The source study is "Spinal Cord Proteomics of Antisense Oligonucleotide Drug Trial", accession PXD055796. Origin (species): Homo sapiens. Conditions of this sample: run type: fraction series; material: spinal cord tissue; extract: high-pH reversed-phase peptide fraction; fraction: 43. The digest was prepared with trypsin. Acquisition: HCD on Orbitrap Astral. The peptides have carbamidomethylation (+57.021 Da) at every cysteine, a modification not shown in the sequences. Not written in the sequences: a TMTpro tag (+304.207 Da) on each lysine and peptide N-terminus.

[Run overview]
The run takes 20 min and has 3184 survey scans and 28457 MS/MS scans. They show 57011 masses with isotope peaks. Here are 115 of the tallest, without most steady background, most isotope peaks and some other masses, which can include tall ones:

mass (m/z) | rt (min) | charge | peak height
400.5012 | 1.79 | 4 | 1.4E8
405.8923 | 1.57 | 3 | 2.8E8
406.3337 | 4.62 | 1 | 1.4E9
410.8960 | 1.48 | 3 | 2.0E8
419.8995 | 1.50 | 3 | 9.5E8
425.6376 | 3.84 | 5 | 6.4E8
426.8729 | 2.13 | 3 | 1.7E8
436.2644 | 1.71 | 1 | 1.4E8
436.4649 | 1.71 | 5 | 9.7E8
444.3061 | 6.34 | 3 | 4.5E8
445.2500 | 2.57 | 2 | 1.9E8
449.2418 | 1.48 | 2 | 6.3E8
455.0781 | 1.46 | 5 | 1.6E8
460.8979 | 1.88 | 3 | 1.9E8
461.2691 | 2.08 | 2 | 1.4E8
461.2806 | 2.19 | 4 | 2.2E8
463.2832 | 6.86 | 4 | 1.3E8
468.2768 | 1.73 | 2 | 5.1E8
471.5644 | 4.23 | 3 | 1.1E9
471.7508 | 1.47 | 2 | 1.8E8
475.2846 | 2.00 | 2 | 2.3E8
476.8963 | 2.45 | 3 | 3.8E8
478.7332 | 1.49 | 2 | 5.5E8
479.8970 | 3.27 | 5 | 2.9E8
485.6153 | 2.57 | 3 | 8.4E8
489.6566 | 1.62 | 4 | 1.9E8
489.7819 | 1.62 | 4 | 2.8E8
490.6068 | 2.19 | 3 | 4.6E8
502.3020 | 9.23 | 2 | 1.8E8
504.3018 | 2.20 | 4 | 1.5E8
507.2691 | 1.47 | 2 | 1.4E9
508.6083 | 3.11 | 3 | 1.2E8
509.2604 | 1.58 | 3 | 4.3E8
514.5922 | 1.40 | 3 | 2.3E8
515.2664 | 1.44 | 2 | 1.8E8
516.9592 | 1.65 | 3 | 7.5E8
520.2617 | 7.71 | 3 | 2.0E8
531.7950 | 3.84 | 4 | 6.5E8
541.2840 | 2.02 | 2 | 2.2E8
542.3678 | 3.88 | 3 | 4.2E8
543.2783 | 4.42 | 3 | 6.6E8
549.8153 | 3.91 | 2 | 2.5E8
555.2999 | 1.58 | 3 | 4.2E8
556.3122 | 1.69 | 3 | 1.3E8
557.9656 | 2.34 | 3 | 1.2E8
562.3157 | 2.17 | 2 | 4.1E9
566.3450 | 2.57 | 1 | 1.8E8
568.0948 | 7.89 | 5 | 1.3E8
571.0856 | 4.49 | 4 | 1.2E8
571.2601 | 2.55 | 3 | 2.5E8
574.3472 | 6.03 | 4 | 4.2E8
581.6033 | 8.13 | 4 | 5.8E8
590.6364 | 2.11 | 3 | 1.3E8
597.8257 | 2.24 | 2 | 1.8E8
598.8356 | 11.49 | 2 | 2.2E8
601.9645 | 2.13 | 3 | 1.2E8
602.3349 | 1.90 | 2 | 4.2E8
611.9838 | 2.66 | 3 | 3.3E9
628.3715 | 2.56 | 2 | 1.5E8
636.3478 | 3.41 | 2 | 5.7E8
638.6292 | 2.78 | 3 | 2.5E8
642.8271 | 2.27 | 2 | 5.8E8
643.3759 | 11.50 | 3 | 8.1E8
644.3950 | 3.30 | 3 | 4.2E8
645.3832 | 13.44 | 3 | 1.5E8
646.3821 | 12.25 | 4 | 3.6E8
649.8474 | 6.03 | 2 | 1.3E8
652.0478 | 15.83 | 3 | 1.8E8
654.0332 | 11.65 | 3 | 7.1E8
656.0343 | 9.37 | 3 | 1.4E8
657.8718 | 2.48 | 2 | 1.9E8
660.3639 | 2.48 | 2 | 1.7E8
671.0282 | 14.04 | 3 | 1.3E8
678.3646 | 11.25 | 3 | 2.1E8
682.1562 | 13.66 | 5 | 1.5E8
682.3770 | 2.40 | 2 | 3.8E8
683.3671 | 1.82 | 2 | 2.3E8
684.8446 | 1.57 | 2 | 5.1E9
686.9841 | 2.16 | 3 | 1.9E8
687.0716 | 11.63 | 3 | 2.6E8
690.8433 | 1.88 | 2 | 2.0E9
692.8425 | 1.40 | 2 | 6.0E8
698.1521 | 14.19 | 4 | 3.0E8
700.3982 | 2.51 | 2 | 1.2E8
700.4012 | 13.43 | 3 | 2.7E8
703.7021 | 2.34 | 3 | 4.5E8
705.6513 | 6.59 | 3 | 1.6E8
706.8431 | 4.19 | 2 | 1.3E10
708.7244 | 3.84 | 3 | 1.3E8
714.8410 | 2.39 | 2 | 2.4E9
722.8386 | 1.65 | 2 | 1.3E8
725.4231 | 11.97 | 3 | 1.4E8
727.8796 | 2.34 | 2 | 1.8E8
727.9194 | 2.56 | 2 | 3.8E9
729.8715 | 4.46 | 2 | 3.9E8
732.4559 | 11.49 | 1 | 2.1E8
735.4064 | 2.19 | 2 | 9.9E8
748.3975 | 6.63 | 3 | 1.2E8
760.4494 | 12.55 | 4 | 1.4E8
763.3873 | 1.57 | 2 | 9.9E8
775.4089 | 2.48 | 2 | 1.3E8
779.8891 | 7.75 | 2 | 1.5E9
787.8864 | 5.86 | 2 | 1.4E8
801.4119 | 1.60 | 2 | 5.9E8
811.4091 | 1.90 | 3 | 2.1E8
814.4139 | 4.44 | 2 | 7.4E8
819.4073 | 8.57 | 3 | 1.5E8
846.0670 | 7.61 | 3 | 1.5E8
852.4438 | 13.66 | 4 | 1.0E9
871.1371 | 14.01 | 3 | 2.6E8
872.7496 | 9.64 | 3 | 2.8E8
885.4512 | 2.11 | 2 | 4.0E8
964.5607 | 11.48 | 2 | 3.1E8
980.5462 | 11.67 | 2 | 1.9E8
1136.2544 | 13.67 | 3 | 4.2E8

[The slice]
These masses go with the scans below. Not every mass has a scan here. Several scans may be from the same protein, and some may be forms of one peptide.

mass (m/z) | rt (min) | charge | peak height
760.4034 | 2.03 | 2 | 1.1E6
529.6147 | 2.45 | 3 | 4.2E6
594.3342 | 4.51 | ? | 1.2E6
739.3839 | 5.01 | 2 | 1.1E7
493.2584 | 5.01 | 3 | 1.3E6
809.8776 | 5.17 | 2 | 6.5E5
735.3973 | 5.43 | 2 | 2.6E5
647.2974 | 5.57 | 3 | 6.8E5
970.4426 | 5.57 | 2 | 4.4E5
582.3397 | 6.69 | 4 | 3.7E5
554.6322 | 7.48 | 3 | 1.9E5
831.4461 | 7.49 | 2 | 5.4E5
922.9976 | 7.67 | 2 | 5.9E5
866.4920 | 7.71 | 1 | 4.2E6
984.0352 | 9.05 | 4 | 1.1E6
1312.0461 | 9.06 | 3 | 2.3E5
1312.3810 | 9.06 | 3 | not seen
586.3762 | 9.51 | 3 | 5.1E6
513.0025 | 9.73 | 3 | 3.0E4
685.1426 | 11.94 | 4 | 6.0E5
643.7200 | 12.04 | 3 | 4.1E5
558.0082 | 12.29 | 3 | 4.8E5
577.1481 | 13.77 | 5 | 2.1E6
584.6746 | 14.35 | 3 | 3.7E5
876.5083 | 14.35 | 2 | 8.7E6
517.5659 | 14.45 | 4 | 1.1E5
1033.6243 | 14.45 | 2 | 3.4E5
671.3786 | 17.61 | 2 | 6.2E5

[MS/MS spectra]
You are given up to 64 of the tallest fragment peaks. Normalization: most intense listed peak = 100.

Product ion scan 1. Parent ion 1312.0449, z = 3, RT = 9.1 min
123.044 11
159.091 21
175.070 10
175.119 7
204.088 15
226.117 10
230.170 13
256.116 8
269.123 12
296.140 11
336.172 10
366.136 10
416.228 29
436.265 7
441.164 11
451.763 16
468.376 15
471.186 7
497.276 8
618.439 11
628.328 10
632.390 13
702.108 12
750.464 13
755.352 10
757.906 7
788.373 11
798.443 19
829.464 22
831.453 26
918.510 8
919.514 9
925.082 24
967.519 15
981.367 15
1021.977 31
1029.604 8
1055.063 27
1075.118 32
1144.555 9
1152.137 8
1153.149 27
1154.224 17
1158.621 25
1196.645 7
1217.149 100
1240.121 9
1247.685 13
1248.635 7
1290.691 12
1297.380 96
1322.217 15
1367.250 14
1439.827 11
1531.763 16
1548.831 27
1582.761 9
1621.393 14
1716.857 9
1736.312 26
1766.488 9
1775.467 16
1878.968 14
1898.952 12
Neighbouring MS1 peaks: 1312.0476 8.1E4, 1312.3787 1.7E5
Matched peaks:
| m/z | ion |
|---|---|
| 1290.691 | y8 |
| 831.453 | b5 |
| 1158.621 | b8 |
| 1217.149 | b16^2+ |
| 1322.217 | b18^2+ |
Putative IDs:
#1 EPTQAVVEEQVLDKEEPLPEEQ(+0.98)RQAK via the M+1 peak (confidence 0.25)
#2 EPTQAVVEEQVLDKEEPLPEEQRQ(+0.98)AK via the M+1 peak (confidence 0.25)
#3 something else (confidence 0.50)

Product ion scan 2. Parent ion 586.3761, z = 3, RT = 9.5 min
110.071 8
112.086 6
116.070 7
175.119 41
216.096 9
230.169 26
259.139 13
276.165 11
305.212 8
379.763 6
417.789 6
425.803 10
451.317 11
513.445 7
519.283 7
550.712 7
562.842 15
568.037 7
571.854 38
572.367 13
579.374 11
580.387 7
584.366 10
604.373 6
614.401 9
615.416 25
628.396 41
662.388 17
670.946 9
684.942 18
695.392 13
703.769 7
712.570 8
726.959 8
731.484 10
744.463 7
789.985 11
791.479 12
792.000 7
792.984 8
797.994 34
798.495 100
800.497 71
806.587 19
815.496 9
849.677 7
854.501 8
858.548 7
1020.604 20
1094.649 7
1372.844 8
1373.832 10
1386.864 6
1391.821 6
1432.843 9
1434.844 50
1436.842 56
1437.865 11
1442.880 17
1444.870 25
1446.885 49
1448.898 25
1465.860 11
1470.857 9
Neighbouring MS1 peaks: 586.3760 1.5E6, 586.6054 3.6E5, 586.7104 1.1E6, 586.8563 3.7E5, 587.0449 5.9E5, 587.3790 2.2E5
Matched peaks:
| m/z | ion |
|---|---|
| 175.119 | y1 |
| 276.165 | y2 |
| 615.416 | y5 |
| 744.463 | y6 |
| 1020.604 | y8 |
| 425.803 | b2^2+ |
| 571.854 | b4^2+ |
| 628.396 | b5^2+ |
| 684.942 | b6^2+ |
| 792.000 | b8^2+ |
| 259.139 | y2-NH3 |
| 112.086 | imm(R-NH3) |
| 305.212 | cleaved tag |
Putative IDs:
#1 KLYELIITR (confidence 0.99)

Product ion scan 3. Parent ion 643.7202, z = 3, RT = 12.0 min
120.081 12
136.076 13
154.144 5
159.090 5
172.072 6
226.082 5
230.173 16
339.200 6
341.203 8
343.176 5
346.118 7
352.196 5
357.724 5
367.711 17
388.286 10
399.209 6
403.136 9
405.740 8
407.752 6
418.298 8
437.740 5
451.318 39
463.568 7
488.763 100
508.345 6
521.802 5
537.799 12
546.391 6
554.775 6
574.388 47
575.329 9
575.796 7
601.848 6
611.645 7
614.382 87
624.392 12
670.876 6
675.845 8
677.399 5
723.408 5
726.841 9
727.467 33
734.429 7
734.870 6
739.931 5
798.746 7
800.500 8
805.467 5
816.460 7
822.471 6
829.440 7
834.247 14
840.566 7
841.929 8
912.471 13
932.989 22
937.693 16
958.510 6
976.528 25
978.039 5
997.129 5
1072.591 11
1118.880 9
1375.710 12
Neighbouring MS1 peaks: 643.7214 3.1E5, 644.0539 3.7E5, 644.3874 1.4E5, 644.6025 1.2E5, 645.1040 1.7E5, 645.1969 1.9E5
Matched peaks:
| m/z | ion |
|---|---|
| 451.318 | y1 |
| 614.382 | y2 |
| 727.467 | y3 |
| 840.566 | y4 |
| 418.298 | b1 |
| 574.388 | b3 |
| 734.429 | b4 |
| 805.467 | b5 |
| 976.528 | b7 |
| 958.510 | b7-H2O |
| 1072.591 | b8-NH3 |
| 546.391 | a3 |
| 346.118 | internal CAN |
| 403.136 | internal CANG |
| 136.076 | imm(Y) |
Putative IDs:
#1 LGVCANGLLIYK (confidence 0.99)

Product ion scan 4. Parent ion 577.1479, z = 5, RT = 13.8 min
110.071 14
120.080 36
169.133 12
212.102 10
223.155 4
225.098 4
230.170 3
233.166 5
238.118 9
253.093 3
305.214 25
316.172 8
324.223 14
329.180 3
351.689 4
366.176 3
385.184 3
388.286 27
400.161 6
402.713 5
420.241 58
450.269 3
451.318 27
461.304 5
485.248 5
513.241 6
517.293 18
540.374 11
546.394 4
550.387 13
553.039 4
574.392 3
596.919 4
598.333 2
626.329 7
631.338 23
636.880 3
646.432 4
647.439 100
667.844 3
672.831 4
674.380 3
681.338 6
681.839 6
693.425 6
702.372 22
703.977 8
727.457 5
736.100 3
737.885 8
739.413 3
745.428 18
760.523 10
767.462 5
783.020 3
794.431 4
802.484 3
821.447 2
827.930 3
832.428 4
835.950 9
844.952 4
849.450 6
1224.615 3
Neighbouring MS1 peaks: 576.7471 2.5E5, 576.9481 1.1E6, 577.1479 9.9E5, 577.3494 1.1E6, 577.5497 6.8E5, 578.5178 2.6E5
Matched peaks:
| m/z | ion |
|---|---|
| 451.318 | y1 |
| 550.387 | y2 |
| 647.439 | y3 |
| 324.223 | y3^2+ |
| 540.374 | y4^2+ |
| 596.919 | y5^2+ |
| 703.977 | y7^2+ |
| 760.523 | y8^2+ |
| 553.039 | y9^3+ |
| 420.241 | b1 |
| 517.293 | b2 |
| 631.338 | b3 |
| 702.372 | b4 |
| 849.450 | b5 |
| 1224.615 | b8 |
| 681.338 | b9^2+ |
| 737.885 | b10^2+ |
| 794.431 | b11^2+ |
| 844.952 | b12^2+ |
| 745.428 | b14^3+ |
| 672.831 | b9-NH3^2+ |
| 835.950 | b12-H2O^2+ |
| 674.380 | a4 |
| 821.447 | a5 |
| 212.102 | internal PN |
| 225.098 | internal DH-CO |
| 253.093 | internal DH |
| 366.176 | internal DHL |
| 400.161 | internal FDH |
| 513.241 | internal LFDH |
| 546.394 | internal LK |
| 110.071 | imm(H) |
| 120.080 | imm(F) |
| 305.214 | cleaved tag |
| 681.839 | b9^2+ isotope |
Putative IDs:
#1 DPNAFLFDHLLTLKPVK via the M+1 peak (confidence 0.99)

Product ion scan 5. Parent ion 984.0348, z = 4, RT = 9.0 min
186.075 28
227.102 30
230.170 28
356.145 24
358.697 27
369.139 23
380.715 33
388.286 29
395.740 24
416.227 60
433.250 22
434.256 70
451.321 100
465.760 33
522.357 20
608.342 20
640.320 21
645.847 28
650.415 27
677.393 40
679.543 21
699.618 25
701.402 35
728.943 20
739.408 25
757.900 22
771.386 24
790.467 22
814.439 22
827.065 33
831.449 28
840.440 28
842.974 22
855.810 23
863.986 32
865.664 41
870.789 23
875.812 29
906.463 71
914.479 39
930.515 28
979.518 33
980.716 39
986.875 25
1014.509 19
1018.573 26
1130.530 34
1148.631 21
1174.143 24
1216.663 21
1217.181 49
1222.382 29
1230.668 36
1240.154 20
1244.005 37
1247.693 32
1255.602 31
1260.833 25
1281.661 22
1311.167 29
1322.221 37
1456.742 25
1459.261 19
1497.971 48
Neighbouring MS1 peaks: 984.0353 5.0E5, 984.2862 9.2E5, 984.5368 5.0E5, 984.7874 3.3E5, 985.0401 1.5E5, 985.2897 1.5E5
Matched peaks:
| m/z | ion |
|---|---|
| 451.321 | y1 |
| 522.357 | y2 |
| 650.415 | y3 |
| 645.847 | y8^2+ |
| 434.256 | b1 |
| 831.449 | b5 |
| 930.515 | b6 |
| 1322.221 | b18^2+ |
Putative IDs:
#1 EPTQAVVEEQVLDKEEPLPEEQ(+0.98)RQAK (confidence 0.65)
#2 EPTQAVVEEQVLDKEEPLPEEQRQ(+0.98)AK (confidence 0.20)
#3 something else (confidence 0.15)

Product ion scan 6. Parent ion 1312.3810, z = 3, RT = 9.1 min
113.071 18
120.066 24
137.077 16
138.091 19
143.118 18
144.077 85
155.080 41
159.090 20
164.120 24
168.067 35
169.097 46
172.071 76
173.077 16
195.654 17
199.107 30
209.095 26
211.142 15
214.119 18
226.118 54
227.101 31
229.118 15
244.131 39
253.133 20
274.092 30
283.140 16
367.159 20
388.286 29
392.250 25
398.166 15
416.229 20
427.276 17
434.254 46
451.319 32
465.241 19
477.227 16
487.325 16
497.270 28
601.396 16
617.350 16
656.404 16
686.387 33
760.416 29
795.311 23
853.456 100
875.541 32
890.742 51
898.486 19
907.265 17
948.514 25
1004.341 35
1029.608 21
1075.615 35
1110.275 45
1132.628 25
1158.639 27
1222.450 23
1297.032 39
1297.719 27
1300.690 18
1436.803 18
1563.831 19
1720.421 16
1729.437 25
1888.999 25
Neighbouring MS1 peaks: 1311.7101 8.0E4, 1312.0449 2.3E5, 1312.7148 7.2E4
Matched peaks:
| m/z | ion |
|---|---|
| 451.319 | y1 |
| 434.254 | b1 |
| 760.416 | b4 |
| 1029.608 | b7 |
| 1158.639 | b8 |
| 1563.831 | b22^2+ |
Putative IDs:
#1 EPTQAVVEEQVLDKEEPLPEEQRQ(+0.98)AK via the M+2 peak (confidence 0.15)
#2 EPTQAVVEEQVLDKEEPLPEEQ(+0.98)RQAK via the M+2 peak (confidence 0.15)
#3 EPTQAVVEEQVLDKEEPLPEEQRQAK via the M+3 peak (confidence 0.15)
#4 EPTQAVVEEQ(+0.98)VLDKEEPLPEEQRQAK via the M+2 peak (confidence 0.15)
#5 something else (confidence 0.40)

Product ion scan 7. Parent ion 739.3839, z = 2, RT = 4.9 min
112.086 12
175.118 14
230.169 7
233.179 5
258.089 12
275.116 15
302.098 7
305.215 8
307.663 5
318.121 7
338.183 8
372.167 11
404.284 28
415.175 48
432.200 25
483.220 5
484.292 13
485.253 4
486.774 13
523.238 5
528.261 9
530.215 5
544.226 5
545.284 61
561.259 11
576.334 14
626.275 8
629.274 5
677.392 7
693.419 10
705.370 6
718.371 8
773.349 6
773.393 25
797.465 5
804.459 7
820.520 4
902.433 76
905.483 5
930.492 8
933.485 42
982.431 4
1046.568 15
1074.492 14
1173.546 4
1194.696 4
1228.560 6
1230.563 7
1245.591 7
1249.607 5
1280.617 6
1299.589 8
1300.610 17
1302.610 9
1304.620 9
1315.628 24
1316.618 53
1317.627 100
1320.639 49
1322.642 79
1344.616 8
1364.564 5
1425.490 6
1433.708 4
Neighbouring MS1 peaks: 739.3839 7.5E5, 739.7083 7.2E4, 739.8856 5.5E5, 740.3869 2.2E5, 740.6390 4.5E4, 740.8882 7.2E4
Matched peaks:
| m/z | ion |
|---|---|
| 175.118 | y1 |
| 432.200 | y3 |
| 545.284 | y4 |
| 773.393 | y6 |
| 902.433 | y7 |
| 1074.492 | y9 |
| 404.284 | b1 |
| 576.334 | b3 |
| 705.370 | b4 |
| 933.485 | b6 |
| 1046.568 | b7 |
| 318.121 | y2-NH3 |
| 415.175 | y3-NH3 |
| 528.261 | y4-NH3 |
| 905.483 | a6 |
| 302.098 | internal GDE |
| 112.086 | imm(R-NH3) |
| 305.215 | cleaved tag |
Putative IDs:
#1 VGDEVELPCR (confidence 0.99)

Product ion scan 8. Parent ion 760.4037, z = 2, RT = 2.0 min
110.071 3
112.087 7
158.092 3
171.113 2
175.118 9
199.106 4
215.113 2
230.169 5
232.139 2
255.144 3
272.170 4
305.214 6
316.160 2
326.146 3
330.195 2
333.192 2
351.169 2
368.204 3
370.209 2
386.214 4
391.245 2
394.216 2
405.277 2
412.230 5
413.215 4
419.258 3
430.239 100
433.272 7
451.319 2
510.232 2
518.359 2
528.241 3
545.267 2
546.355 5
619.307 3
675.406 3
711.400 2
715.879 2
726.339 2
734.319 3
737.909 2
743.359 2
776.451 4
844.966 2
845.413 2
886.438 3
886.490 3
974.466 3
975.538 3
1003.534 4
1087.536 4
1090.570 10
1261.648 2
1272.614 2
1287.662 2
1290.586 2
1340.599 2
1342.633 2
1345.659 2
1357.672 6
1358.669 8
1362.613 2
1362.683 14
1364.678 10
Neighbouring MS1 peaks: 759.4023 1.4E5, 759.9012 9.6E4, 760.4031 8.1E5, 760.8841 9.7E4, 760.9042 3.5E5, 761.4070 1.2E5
Matched peaks:
| m/z | ion |
|---|---|
| 175.118 | y1 |
| 232.139 | y2 |
| 333.192 | y3 |
| 430.239 | y4 |
| 545.267 | y5 |
| 845.413 | y8 |
| 974.466 | y9 |
| 1087.536 | y10 |
| 433.272 | b1 |
| 546.355 | b2 |
| 675.406 | b3 |
| 776.451 | b4 |
| 975.538 | b6 |
| 1090.570 | b7 |
| 158.092 | y1-NH3 |
| 215.113 | y2-NH3 |
| 316.160 | y3-NH3 |
| 412.230 | y4-H2O |
| 413.215 | y4-NH3 |
| 528.241 | y5-NH3 |
| 726.339 | y7-H2O |
| 886.490 | b5-H2O |
| 405.277 | a1 |
| 518.359 | a2 |
| 171.113 | internal PT-CO |
| 199.106 | internal PT |
| 112.087 | imm(R-NH3) |
| 305.214 | cleaved tag |
Putative IDs:
#1 QLETQADPTGR (confidence 0.99)

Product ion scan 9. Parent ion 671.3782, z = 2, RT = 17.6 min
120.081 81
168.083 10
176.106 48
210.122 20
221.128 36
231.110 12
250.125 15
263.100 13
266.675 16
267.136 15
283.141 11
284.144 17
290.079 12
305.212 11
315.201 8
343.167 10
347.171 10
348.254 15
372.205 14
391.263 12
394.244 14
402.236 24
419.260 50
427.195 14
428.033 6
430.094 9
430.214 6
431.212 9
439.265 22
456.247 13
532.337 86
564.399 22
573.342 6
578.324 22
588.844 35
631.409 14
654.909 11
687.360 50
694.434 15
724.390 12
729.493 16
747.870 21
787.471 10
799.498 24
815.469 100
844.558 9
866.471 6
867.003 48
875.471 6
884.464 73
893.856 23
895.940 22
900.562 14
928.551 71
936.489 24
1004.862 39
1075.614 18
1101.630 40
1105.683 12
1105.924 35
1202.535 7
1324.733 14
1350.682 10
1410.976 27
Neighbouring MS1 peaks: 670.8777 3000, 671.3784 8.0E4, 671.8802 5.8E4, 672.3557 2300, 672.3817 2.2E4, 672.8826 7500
Matched peaks:
| m/z | ion |
|---|---|
| 267.136 | y2 |
| 419.260 | b1 |
| 532.337 | b2 |
| 815.469 | b4 |
| 928.551 | b5 |
| 1075.614 | b6 |
| 391.263 | a1 |
| 787.471 | a4 |
| 900.562 | a5 |
| 120.081 | imm(F) |
| 305.212 | cleaved tag |
Putative IDs:
#1 NLPWLFTF (confidence 0.95)

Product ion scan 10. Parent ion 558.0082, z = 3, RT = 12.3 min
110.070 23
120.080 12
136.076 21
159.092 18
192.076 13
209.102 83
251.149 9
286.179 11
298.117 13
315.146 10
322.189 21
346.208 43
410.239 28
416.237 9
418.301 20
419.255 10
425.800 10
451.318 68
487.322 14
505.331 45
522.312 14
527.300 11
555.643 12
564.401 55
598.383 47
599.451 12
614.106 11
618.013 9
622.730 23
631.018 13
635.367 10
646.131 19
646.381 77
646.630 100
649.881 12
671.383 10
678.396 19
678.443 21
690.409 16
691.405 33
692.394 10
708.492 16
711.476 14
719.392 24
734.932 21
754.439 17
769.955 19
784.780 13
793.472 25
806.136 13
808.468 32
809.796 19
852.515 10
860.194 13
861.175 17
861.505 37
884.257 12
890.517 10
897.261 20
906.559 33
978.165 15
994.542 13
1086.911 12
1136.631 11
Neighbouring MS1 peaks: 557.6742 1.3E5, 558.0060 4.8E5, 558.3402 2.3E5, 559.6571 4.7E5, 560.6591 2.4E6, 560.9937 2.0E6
Matched peaks:
| m/z | ion |
|---|---|
| 451.318 | y1 |
| 598.383 | y2 |
| 711.476 | y3 |
| 418.301 | b1 |
| 505.331 | b2 |
| 691.405 | b3 |
| 890.517 | b5 |
| 487.322 | b2-H2O |
| 120.080 | imm(F) |
| 159.092 | imm(W) |
Putative IDs:
#1 ISWQAAIFK (confidence 0.99)

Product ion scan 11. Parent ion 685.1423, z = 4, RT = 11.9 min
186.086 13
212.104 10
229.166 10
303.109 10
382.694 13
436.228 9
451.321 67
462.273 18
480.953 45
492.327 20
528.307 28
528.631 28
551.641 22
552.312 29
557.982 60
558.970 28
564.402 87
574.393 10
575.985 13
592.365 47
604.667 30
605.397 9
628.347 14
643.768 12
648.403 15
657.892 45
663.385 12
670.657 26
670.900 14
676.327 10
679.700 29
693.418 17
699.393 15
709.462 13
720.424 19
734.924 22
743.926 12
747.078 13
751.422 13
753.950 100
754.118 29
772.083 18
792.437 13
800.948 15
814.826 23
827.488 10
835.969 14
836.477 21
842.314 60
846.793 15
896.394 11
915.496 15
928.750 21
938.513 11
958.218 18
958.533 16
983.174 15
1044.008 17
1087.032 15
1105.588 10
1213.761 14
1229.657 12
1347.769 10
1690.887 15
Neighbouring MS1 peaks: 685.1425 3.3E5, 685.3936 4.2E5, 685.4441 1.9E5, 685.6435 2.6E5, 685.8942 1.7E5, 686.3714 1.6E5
Matched peaks:
| m/z | ion |
|---|---|
| 451.321 | y1 |
| 564.402 | y2 |
| 592.365 | b5^2+ |
| 657.892 | b6^2+ |
| 693.418 | b7^2+ |
| 743.926 | b8^2+ |
| 800.948 | b9^2+ |
| 836.477 | b10^2+ |
| 734.924 | b8-H2O^2+ |
| 792.437 | b9-NH3^2+ |
| 303.109 | internal AAC |
Putative IDs:
#1 KLAFDMATNAACASLLK (confidence 0.99)

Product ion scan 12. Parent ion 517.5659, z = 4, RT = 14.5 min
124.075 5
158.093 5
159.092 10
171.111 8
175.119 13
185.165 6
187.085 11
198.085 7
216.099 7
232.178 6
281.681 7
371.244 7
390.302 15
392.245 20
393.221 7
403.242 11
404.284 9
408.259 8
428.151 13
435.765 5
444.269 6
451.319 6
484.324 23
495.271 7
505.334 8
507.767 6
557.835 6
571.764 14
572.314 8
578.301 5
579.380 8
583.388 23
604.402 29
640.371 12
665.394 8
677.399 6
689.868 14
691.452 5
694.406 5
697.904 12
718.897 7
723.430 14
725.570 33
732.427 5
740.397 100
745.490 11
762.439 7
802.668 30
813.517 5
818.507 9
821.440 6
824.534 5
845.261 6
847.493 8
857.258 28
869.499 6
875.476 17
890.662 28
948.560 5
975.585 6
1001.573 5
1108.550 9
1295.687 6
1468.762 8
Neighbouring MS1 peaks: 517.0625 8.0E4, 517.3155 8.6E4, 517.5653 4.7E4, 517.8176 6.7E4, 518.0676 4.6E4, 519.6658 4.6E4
Matched peaks:
| m/z | ion |
|---|---|
| 175.119 | y1 |
| 371.244 | y3 |
| 484.324 | y4 |
| 583.388 | y5 |
| 824.534 | y8 |
| 392.245 | b1 |
| 505.334 | b2 |
| 604.402 | b3 |
| 847.493 | b5 |
| 1001.573 | b7 |
| 158.093 | y1-NH3 |
| 723.430 | y14-NH3^2+ |
| 159.092 | imm(W) |
Putative IDs:
#1 SLVWGPGLQAAVVLPVR via the M+1 peak (confidence 0.99)

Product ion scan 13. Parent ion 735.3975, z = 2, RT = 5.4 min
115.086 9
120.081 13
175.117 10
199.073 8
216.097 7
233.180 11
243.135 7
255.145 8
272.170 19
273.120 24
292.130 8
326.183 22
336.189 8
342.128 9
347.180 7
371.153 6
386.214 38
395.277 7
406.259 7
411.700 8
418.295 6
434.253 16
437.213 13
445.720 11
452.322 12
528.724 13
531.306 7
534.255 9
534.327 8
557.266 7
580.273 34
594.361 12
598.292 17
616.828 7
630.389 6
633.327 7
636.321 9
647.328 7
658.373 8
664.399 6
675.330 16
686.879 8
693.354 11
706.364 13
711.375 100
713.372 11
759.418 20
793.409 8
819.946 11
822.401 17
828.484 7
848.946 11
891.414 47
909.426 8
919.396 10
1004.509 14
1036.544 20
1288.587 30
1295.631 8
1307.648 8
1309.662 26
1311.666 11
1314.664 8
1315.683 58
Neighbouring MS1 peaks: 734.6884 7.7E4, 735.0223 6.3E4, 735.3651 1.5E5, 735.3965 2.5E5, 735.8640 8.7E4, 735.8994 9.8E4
Matched peaks:
| m/z | ion |
|---|---|
| 175.117 | y1 |
| 272.170 | y2 |
| 386.214 | y3 |
| 598.292 | y5 |
| 711.375 | y6 |
| 1036.544 | y9 |
| 434.253 | b1 |
| 531.306 | b2 |
| 759.418 | b4 |
| 255.145 | y2-NH3 |
| 580.273 | y5-H2O |
| 406.259 | a1 |
Putative IDs:
#1 EPLDLPDNPR (confidence 0.99)

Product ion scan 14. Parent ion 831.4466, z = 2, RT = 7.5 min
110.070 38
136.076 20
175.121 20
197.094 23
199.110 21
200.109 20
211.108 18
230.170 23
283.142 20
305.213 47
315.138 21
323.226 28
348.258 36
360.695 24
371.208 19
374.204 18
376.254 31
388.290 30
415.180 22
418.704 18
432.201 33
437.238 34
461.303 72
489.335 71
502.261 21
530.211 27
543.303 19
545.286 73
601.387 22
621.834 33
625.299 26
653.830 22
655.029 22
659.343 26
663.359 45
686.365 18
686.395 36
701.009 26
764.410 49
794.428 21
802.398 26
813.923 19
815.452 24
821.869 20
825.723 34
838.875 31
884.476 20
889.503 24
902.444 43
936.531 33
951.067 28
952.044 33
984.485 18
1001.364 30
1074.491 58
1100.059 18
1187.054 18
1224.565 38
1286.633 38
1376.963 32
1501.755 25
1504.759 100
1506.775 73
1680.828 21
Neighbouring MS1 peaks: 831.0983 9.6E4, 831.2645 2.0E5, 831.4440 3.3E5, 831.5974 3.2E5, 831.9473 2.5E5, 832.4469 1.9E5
Compared with scan 7, the neutral mass is about 184.13 Da heavier. Shared peaks include scan 7's y1, y3, y4, y7 and y9. Moved by the same mass: scan 7's b4 to 889.503 (b6 here).
Matched peaks:
| m/z | ion |
|---|---|
| 175.121 | y1 |
| 432.201 | y3 |
| 545.286 | y4 |
| 902.444 | y7 |
| 1074.491 | y9 |
| 1286.633 | y11 |
| 376.254 | b1 |
| 489.335 | b2 |
| 889.503 | b6 |
| 415.180 | y3-NH3 |
| 348.258 | a1 |
| 305.213 | cleaved tag |
Putative IDs:
#1 ALVGDEVELPCR (confidence 0.99)

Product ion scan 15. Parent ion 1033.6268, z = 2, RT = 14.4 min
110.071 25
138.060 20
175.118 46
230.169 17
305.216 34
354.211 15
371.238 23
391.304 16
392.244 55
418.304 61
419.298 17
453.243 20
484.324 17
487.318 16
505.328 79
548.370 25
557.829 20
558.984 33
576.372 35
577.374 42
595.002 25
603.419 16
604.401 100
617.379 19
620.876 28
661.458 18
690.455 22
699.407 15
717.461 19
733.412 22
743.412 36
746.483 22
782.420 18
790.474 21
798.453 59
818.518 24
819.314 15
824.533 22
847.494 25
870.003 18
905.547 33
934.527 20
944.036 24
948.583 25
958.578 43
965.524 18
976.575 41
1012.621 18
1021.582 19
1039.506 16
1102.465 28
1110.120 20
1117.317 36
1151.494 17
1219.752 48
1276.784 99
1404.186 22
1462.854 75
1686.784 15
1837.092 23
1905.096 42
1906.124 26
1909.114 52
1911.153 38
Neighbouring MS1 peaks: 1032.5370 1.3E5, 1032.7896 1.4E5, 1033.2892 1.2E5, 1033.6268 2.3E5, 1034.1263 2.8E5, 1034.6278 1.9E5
Matched peaks:
| m/z | ion |
|---|---|
| 175.118 | y1 |
| 371.238 | y3 |
| 484.324 | y4 |
| 824.533 | y8 |
| 1219.752 | y12 |
| 1276.784 | y13 |
| 1462.854 | y14 |
| 392.244 | b1 |
| 505.328 | b2 |
| 604.401 | b3 |
| 790.474 | b4 |
| 847.494 | b5 |
| 354.211 | y3-NH3 |
| 487.318 | b2-H2O |
| 305.216 | cleaved tag |
Putative IDs:
#1 SLVWGPGLQAAVVLPVR (confidence 0.99)

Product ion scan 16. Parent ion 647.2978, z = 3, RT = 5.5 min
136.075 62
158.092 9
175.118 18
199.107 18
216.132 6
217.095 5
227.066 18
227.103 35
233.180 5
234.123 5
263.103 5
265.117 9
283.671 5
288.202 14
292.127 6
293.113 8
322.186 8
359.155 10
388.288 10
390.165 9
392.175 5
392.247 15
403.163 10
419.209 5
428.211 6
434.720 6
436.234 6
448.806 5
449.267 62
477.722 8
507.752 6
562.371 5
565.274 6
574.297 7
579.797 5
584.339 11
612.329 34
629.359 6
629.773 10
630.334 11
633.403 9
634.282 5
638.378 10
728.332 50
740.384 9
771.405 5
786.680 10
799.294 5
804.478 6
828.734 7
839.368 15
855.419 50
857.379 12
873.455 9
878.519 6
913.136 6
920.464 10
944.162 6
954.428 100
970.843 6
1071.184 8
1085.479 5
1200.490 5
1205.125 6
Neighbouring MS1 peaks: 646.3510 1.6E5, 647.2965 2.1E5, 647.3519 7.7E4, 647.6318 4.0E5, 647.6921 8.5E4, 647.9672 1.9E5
Matched peaks:
| m/z | ion |
|---|---|
| 175.118 | y1 |
| 322.186 | y2 |
| 436.234 | y3 |
| 565.274 | y4 |
| 728.332 | y5 |
| 857.379 | y6 |
| 954.428 | y7 |
| 477.722 | y7^2+ |
| 1085.479 | y8 |
| 1200.490 | y9 |
| 392.247 | b1 |
| 449.267 | b2 |
| 612.329 | b3 |
| 740.384 | b4 |
| 855.419 | b5 |
| 158.092 | y1-NH3 |
| 419.209 | y3-NH3 |
| 839.368 | y6-H2O |
| 584.339 | a3 |
| 199.107 | internal PE-CO |
| 227.103 | internal PE |
| 265.117 | internal EY-CO |
| 292.127 | internal YQ |
| 293.113 | internal EY |
| 390.165 | internal PEY |
| 136.075 | imm(Y) |
Putative IDs:
#1 SGYQDMPEYENFR (confidence 0.99)

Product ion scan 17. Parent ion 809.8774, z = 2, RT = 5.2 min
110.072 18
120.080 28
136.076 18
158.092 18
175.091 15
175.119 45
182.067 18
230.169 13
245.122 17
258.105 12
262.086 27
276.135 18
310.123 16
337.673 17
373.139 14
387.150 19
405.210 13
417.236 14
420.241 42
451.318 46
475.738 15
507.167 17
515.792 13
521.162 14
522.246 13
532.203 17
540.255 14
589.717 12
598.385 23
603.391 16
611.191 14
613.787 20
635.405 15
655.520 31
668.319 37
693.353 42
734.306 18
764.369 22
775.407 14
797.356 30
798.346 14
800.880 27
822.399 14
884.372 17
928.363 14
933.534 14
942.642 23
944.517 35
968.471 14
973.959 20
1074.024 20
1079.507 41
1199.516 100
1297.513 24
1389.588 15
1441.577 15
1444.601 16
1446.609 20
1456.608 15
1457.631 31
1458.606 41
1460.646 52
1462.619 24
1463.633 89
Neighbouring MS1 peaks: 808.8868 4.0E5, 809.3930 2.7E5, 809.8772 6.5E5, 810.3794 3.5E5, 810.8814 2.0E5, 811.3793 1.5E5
Matched peaks:
| m/z | ion |
|---|---|
| 175.119 | y1 |
| 540.255 | y4 |
| 668.319 | y5 |
| 797.356 | y6 |
| 1199.516 | y9 |
| 420.241 | b1 |
| 693.353 | b3 |
| 822.399 | b4 |
| 1079.507 | b6 |
| 158.092 | y1-NH3 |
| 245.122 | y2-NH3 |
| 522.246 | y4-H2O |
| 800.880 | precursor-H2O^2+ |
| 387.150 | internal EEQ |
| 532.203 | internal LCEE |
| 120.080 | imm(F) |
Putative IDs:
#1 DLCEEQFMSR (confidence 0.99)

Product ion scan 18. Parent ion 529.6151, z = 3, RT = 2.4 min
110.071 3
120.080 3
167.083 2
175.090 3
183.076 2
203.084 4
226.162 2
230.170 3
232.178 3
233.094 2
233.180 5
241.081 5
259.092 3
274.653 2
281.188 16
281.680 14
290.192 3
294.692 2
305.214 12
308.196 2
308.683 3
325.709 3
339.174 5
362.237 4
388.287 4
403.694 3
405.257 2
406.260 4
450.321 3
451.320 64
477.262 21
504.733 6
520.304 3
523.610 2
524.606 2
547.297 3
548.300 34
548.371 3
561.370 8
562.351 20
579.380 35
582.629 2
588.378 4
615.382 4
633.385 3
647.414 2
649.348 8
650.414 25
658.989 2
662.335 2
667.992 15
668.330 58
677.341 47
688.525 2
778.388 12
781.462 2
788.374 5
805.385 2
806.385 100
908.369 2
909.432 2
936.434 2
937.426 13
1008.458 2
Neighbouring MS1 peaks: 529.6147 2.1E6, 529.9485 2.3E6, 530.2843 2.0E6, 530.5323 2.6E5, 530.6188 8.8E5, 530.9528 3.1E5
Matched peaks:
| m/z | ion |
|---|---|
| 451.320 | y1 |
| 226.162 | y1^2+ |
| 579.380 | y2 |
| 290.192 | y2^2+ |
| 650.414 | y3 |
| 325.709 | y3^2+ |
| 781.462 | y4 |
| 362.237 | b1 |
| 477.262 | b2 |
| 548.300 | b3 |
| 677.341 | b4 |
| 806.385 | b5 |
| 937.426 | b6 |
| 1008.458 | b7 |
| 561.370 | y2-H2O |
| 562.351 | y2-NH3 |
| 281.680 | y2-NH3^2+ |
| 633.385 | y3-NH3 |
| 788.374 | b5-H2O |
| 520.304 | a3 |
| 649.348 | a4 |
| 778.388 | a5 |
| 909.432 | a6 |
| 523.610 | precursor-H2O^3+ |
| 175.090 | internal MA-CO |
| 203.084 | internal MA |
| 241.081 | internal EE-H2O |
| 259.092 | internal EE |
| 305.214 | cleaved tag |
Putative IDs:
#1 GDAEEMAQK (confidence 0.99)

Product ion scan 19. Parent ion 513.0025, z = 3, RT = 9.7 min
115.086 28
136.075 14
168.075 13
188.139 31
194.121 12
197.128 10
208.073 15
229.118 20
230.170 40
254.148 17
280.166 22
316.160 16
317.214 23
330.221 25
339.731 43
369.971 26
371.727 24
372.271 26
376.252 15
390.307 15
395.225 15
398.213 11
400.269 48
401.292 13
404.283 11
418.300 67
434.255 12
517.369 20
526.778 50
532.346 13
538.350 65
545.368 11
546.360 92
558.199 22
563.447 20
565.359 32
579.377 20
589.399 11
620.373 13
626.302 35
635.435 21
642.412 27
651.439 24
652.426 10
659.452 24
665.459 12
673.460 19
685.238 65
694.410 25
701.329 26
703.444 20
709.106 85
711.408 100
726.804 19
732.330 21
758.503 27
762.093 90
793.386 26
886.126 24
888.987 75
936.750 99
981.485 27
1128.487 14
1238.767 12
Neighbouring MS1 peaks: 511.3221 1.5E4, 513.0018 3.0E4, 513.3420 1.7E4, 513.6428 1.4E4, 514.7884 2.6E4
Matched peaks:
| m/z | ion |
|---|---|
| 538.350 | y2 |
| 651.439 | y3 |
| 418.300 | b1 |
| 546.360 | b2 |
| 659.452 | b3 |
| 758.503 | b4 |
| 317.214 | y3-H2O^2+ |
| 642.412 | b3-NH3 |
| 390.307 | a1 |
Putative IDs:
#1 LQLVQLSK (confidence 0.75)
#2 something else (confidence 0.25)

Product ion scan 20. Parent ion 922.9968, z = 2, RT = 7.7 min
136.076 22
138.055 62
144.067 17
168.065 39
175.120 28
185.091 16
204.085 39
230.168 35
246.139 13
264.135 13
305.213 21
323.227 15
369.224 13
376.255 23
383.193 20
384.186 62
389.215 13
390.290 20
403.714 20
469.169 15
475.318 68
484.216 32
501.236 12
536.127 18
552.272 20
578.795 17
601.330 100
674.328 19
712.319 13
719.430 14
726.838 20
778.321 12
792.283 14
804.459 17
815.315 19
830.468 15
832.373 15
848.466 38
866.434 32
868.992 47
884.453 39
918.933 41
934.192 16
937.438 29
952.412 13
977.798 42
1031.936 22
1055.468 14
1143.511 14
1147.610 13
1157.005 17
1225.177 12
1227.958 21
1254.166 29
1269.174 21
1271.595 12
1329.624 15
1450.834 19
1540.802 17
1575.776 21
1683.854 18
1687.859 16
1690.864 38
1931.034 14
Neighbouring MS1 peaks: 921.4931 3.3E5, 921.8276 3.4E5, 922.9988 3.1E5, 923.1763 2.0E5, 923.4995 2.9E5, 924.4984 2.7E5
Matched peaks:
| m/z | ion |
|---|---|
| 175.120 | y1 |
| 601.330 | y5 |
| 884.453 | y8 |
| 376.255 | b1 |
| 848.466 | b5 |
| 384.186 | y3-NH3 |
| 866.434 | y8-H2O |
| 830.468 | b5-H2O |
| 383.193 | internal PADV |
Putative IDs:
#1 AEEITIPADVTPER (confidence 0.40)
#2 something else (confidence 0.60)

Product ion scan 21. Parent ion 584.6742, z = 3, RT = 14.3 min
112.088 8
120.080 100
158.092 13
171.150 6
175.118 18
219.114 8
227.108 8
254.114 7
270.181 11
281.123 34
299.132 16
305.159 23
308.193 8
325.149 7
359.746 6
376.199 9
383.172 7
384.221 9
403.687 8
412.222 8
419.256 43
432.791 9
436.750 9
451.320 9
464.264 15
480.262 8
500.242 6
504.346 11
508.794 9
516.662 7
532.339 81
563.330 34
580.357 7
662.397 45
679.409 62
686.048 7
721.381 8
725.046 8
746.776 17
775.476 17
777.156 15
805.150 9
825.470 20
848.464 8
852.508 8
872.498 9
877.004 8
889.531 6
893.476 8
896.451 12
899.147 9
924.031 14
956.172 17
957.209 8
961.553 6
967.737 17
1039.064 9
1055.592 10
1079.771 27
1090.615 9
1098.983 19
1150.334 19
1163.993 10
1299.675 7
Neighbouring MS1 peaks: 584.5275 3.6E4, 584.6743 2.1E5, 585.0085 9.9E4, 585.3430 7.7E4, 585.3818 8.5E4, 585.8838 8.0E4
Matched peaks:
| m/z | ion |
|---|---|
| 175.118 | y1 |
| 464.264 | y4 |
| 563.330 | y5 |
| 662.397 | y6 |
| 775.476 | y7 |
| 889.531 | y8 |
| 419.256 | b1 |
| 532.339 | b2 |
| 679.409 | b3 |
| 1090.615 | b7 |
| 158.092 | y1-NH3 |
| 305.159 | y2-NH3 |
| 376.199 | y3-NH3 |
| 872.498 | y8-NH3 |
| 436.750 | y8-NH3^2+ |
| 480.262 | y9-NH3^2+ |
| 1055.592 | y10-H2O |
| 504.346 | a2 |
| 219.114 | internal AF |
| 270.181 | internal VVA |
| 281.123 | internal PSN-H2O |
| 299.132 | internal PSN |
| 112.088 | imm(R-NH3) |
| 120.080 | imm(F) |
Putative IDs:
#1 NLFPSNLVVAAFR (confidence 0.99)

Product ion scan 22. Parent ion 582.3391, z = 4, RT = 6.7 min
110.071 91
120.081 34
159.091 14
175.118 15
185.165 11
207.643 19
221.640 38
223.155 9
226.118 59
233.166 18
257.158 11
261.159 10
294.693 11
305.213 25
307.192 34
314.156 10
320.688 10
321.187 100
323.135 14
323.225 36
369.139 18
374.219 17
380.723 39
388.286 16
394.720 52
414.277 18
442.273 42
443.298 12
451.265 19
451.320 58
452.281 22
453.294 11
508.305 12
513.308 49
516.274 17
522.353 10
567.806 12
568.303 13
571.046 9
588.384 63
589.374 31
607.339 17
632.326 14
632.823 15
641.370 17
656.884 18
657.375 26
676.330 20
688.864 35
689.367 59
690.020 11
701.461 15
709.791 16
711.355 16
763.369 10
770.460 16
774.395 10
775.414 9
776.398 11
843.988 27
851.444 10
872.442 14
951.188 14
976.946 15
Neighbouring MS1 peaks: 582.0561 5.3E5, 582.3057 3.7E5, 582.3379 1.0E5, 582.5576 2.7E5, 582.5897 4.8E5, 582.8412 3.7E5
Matched peaks:
| m/z | ion |
|---|---|
| 451.320 | y1 |
| 588.384 | y2 |
| 294.693 | y2^2+ |
| 701.461 | y3 |
| 607.339 | y7^2+ |
| 656.884 | y8^2+ |
| 442.273 | b1 |
| 221.640 | b1^2+ |
| 513.308 | b2 |
| 257.158 | b2^2+ |
| 641.370 | b3 |
| 321.187 | b3^2+ |
| 394.720 | b4^2+ |
| 451.265 | b5^2+ |
| 414.277 | a1 |
| 233.166 | internal FL-CO |
| 261.159 | internal FL |
| 110.071 | imm(H) |
| 120.081 | imm(F) |
| 305.213 | cleaved tag |
Putative IDs:
#1 HAQFLLVNFNHIHK (confidence 0.99)

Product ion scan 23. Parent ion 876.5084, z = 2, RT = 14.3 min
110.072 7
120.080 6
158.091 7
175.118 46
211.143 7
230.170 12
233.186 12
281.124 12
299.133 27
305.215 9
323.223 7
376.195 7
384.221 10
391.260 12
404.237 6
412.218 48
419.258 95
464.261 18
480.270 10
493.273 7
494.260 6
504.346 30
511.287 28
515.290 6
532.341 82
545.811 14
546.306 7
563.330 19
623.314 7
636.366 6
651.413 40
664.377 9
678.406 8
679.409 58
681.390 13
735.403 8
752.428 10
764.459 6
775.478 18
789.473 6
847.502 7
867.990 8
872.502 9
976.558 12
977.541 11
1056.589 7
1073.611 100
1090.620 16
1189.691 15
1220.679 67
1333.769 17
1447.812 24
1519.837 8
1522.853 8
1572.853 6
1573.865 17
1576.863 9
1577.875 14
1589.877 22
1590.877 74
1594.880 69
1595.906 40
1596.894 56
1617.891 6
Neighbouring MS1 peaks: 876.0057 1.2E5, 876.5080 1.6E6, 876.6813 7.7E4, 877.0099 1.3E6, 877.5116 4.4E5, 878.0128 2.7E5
Same neutral mass as scan 21, at another charge and at about the same time. Shared peaks include scan 21's b1, b2, b3, b7, y1, y4, y5 and y7.
Matched peaks:
| m/z | ion |
|---|---|
| 175.118 | y1 |
| 464.261 | y4 |
| 563.330 | y5 |
| 775.478 | y7 |
| 976.558 | y9 |
| 1073.611 | y10 |
| 1220.679 | y11 |
| 1333.769 | y12 |
| 419.258 | b1 |
| 532.341 | b2 |
| 679.409 | b3 |
| 977.541 | b6 |
| 1090.620 | b7 |
| 1189.691 | b8 |
| 158.091 | y1-NH3 |
| 376.195 | y3-NH3 |
| 546.306 | y5-NH3 |
| 872.502 | y8-NH3 |
| 480.270 | y9-NH3^2+ |
| 1056.589 | y10-NH3 |
| 391.260 | a1 |
| 504.346 | a2 |
| 651.413 | a3 |
| 867.990 | precursor-NH3^2+ |
| 281.124 | internal PSN-H2O |
| 299.133 | internal PSN |
| 412.218 | internal PSNL |
| 511.287 | internal PSNLV |
| 120.080 | imm(F) |
| 305.215 | cleaved tag |
Putative IDs:
#1 NLFPSNLVVAAFR (confidence 0.99)

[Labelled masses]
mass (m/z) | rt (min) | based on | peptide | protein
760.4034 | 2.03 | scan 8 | QLETQADPTGR | MYD88
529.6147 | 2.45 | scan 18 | GDAEEMAQK | EPB41L2
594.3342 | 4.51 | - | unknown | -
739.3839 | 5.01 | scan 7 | VGDEVELPCR | MOG
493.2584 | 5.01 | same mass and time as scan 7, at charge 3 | VGDEVELPCR | MOG
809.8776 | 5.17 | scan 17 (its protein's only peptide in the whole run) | DLCEEQFMSR | FHL5 (rests on one peptide)
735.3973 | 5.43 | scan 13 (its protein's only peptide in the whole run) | EPLDLPDNPR | CHMP7 (rests on one peptide)
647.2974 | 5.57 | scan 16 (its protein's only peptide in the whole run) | SGYQDMPEYENFR | SEC23A (rests on one peptide)
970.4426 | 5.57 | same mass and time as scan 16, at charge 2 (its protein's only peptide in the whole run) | SGYQDMPEYENFR | SEC23A (rests on one peptide)
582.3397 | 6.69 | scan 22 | HAQFLLVNFNHIHK | PI4KA
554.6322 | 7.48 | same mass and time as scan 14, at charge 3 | ALVGDEVELPCR | MOG
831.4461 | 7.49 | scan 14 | ALVGDEVELPCR | MOG
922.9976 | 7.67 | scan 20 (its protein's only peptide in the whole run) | AEEITIPADVTPER (only a guess) | RHOT1, if the peptide is right (rests on one peptide)
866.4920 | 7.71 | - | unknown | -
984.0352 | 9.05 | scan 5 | EPTQAVVEEQVLDKEEPLPEEQ(+0.98)RQAK (uncertain) | EPB41L2
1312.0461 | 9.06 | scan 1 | EPTQAVVEEQVLDKEEPLPEEQ(+0.98)RQAK via the M+1 peak (only a guess) | EPB41L2, if the peptide is right
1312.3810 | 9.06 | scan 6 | EPTQAVVEEQVLDKEEPLPEEQRQ(+0.98)AK via the M+2 peak (only a guess) | EPB41L2, if the peptide is right
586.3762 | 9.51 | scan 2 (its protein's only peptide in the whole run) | KLYELIITR | CAPN1 (rests on one peptide)
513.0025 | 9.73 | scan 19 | LQLVQLSK (uncertain) | POGLUT3, if the peptide is right
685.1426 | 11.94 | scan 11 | KLAFDMATNAACASLLK | OSTF1
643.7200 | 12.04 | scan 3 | LGVCANGLLIYK | EPB41L2
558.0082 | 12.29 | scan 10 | ISWQAAIFK | PI4KA (or a close relative)
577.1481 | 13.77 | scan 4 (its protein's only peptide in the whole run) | DPNAFLFDHLLTLKPVK via the M+1 peak | EIF3M (rests on one peptide)
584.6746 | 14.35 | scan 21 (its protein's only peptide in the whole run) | NLFPSNLVVAAFR | SLC1A4 (rests on one peptide)
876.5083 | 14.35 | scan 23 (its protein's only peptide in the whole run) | NLFPSNLVVAAFR | SLC1A4 (rests on one peptide)
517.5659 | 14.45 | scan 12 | SLVWGPGLQAAVVLPVR via the M+1 peak | POGLUT3
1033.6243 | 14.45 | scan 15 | SLVWGPGLQAAVVLPVR | POGLUT3
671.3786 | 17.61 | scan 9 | NLPWLFTF | EPB41L2

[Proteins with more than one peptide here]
- Scans 3, 5, 9 and 18: 4 peptides of Band 4.1-like protein 2 (EPB41L2, O43491). These scans cover residues 101-135, 285-292 and 421-432 of its 1005 residues. Scans 1 and 6 may belong here too.
- Scans 7 and 14: 2 peptides of Myelin-oligodendrocyte glycoprotein (MOG, Q16653). These scans cover residues 43-54 of its 247 residues.
- Scans 10 and 22: 2 peptides of Phosphatidylinositol 4-kinase alpha (PI4KA, P42356). These scans cover residues 967-980 and 1842-1850 of its 2102 residues. 1 of the peptides could also come from a close relative.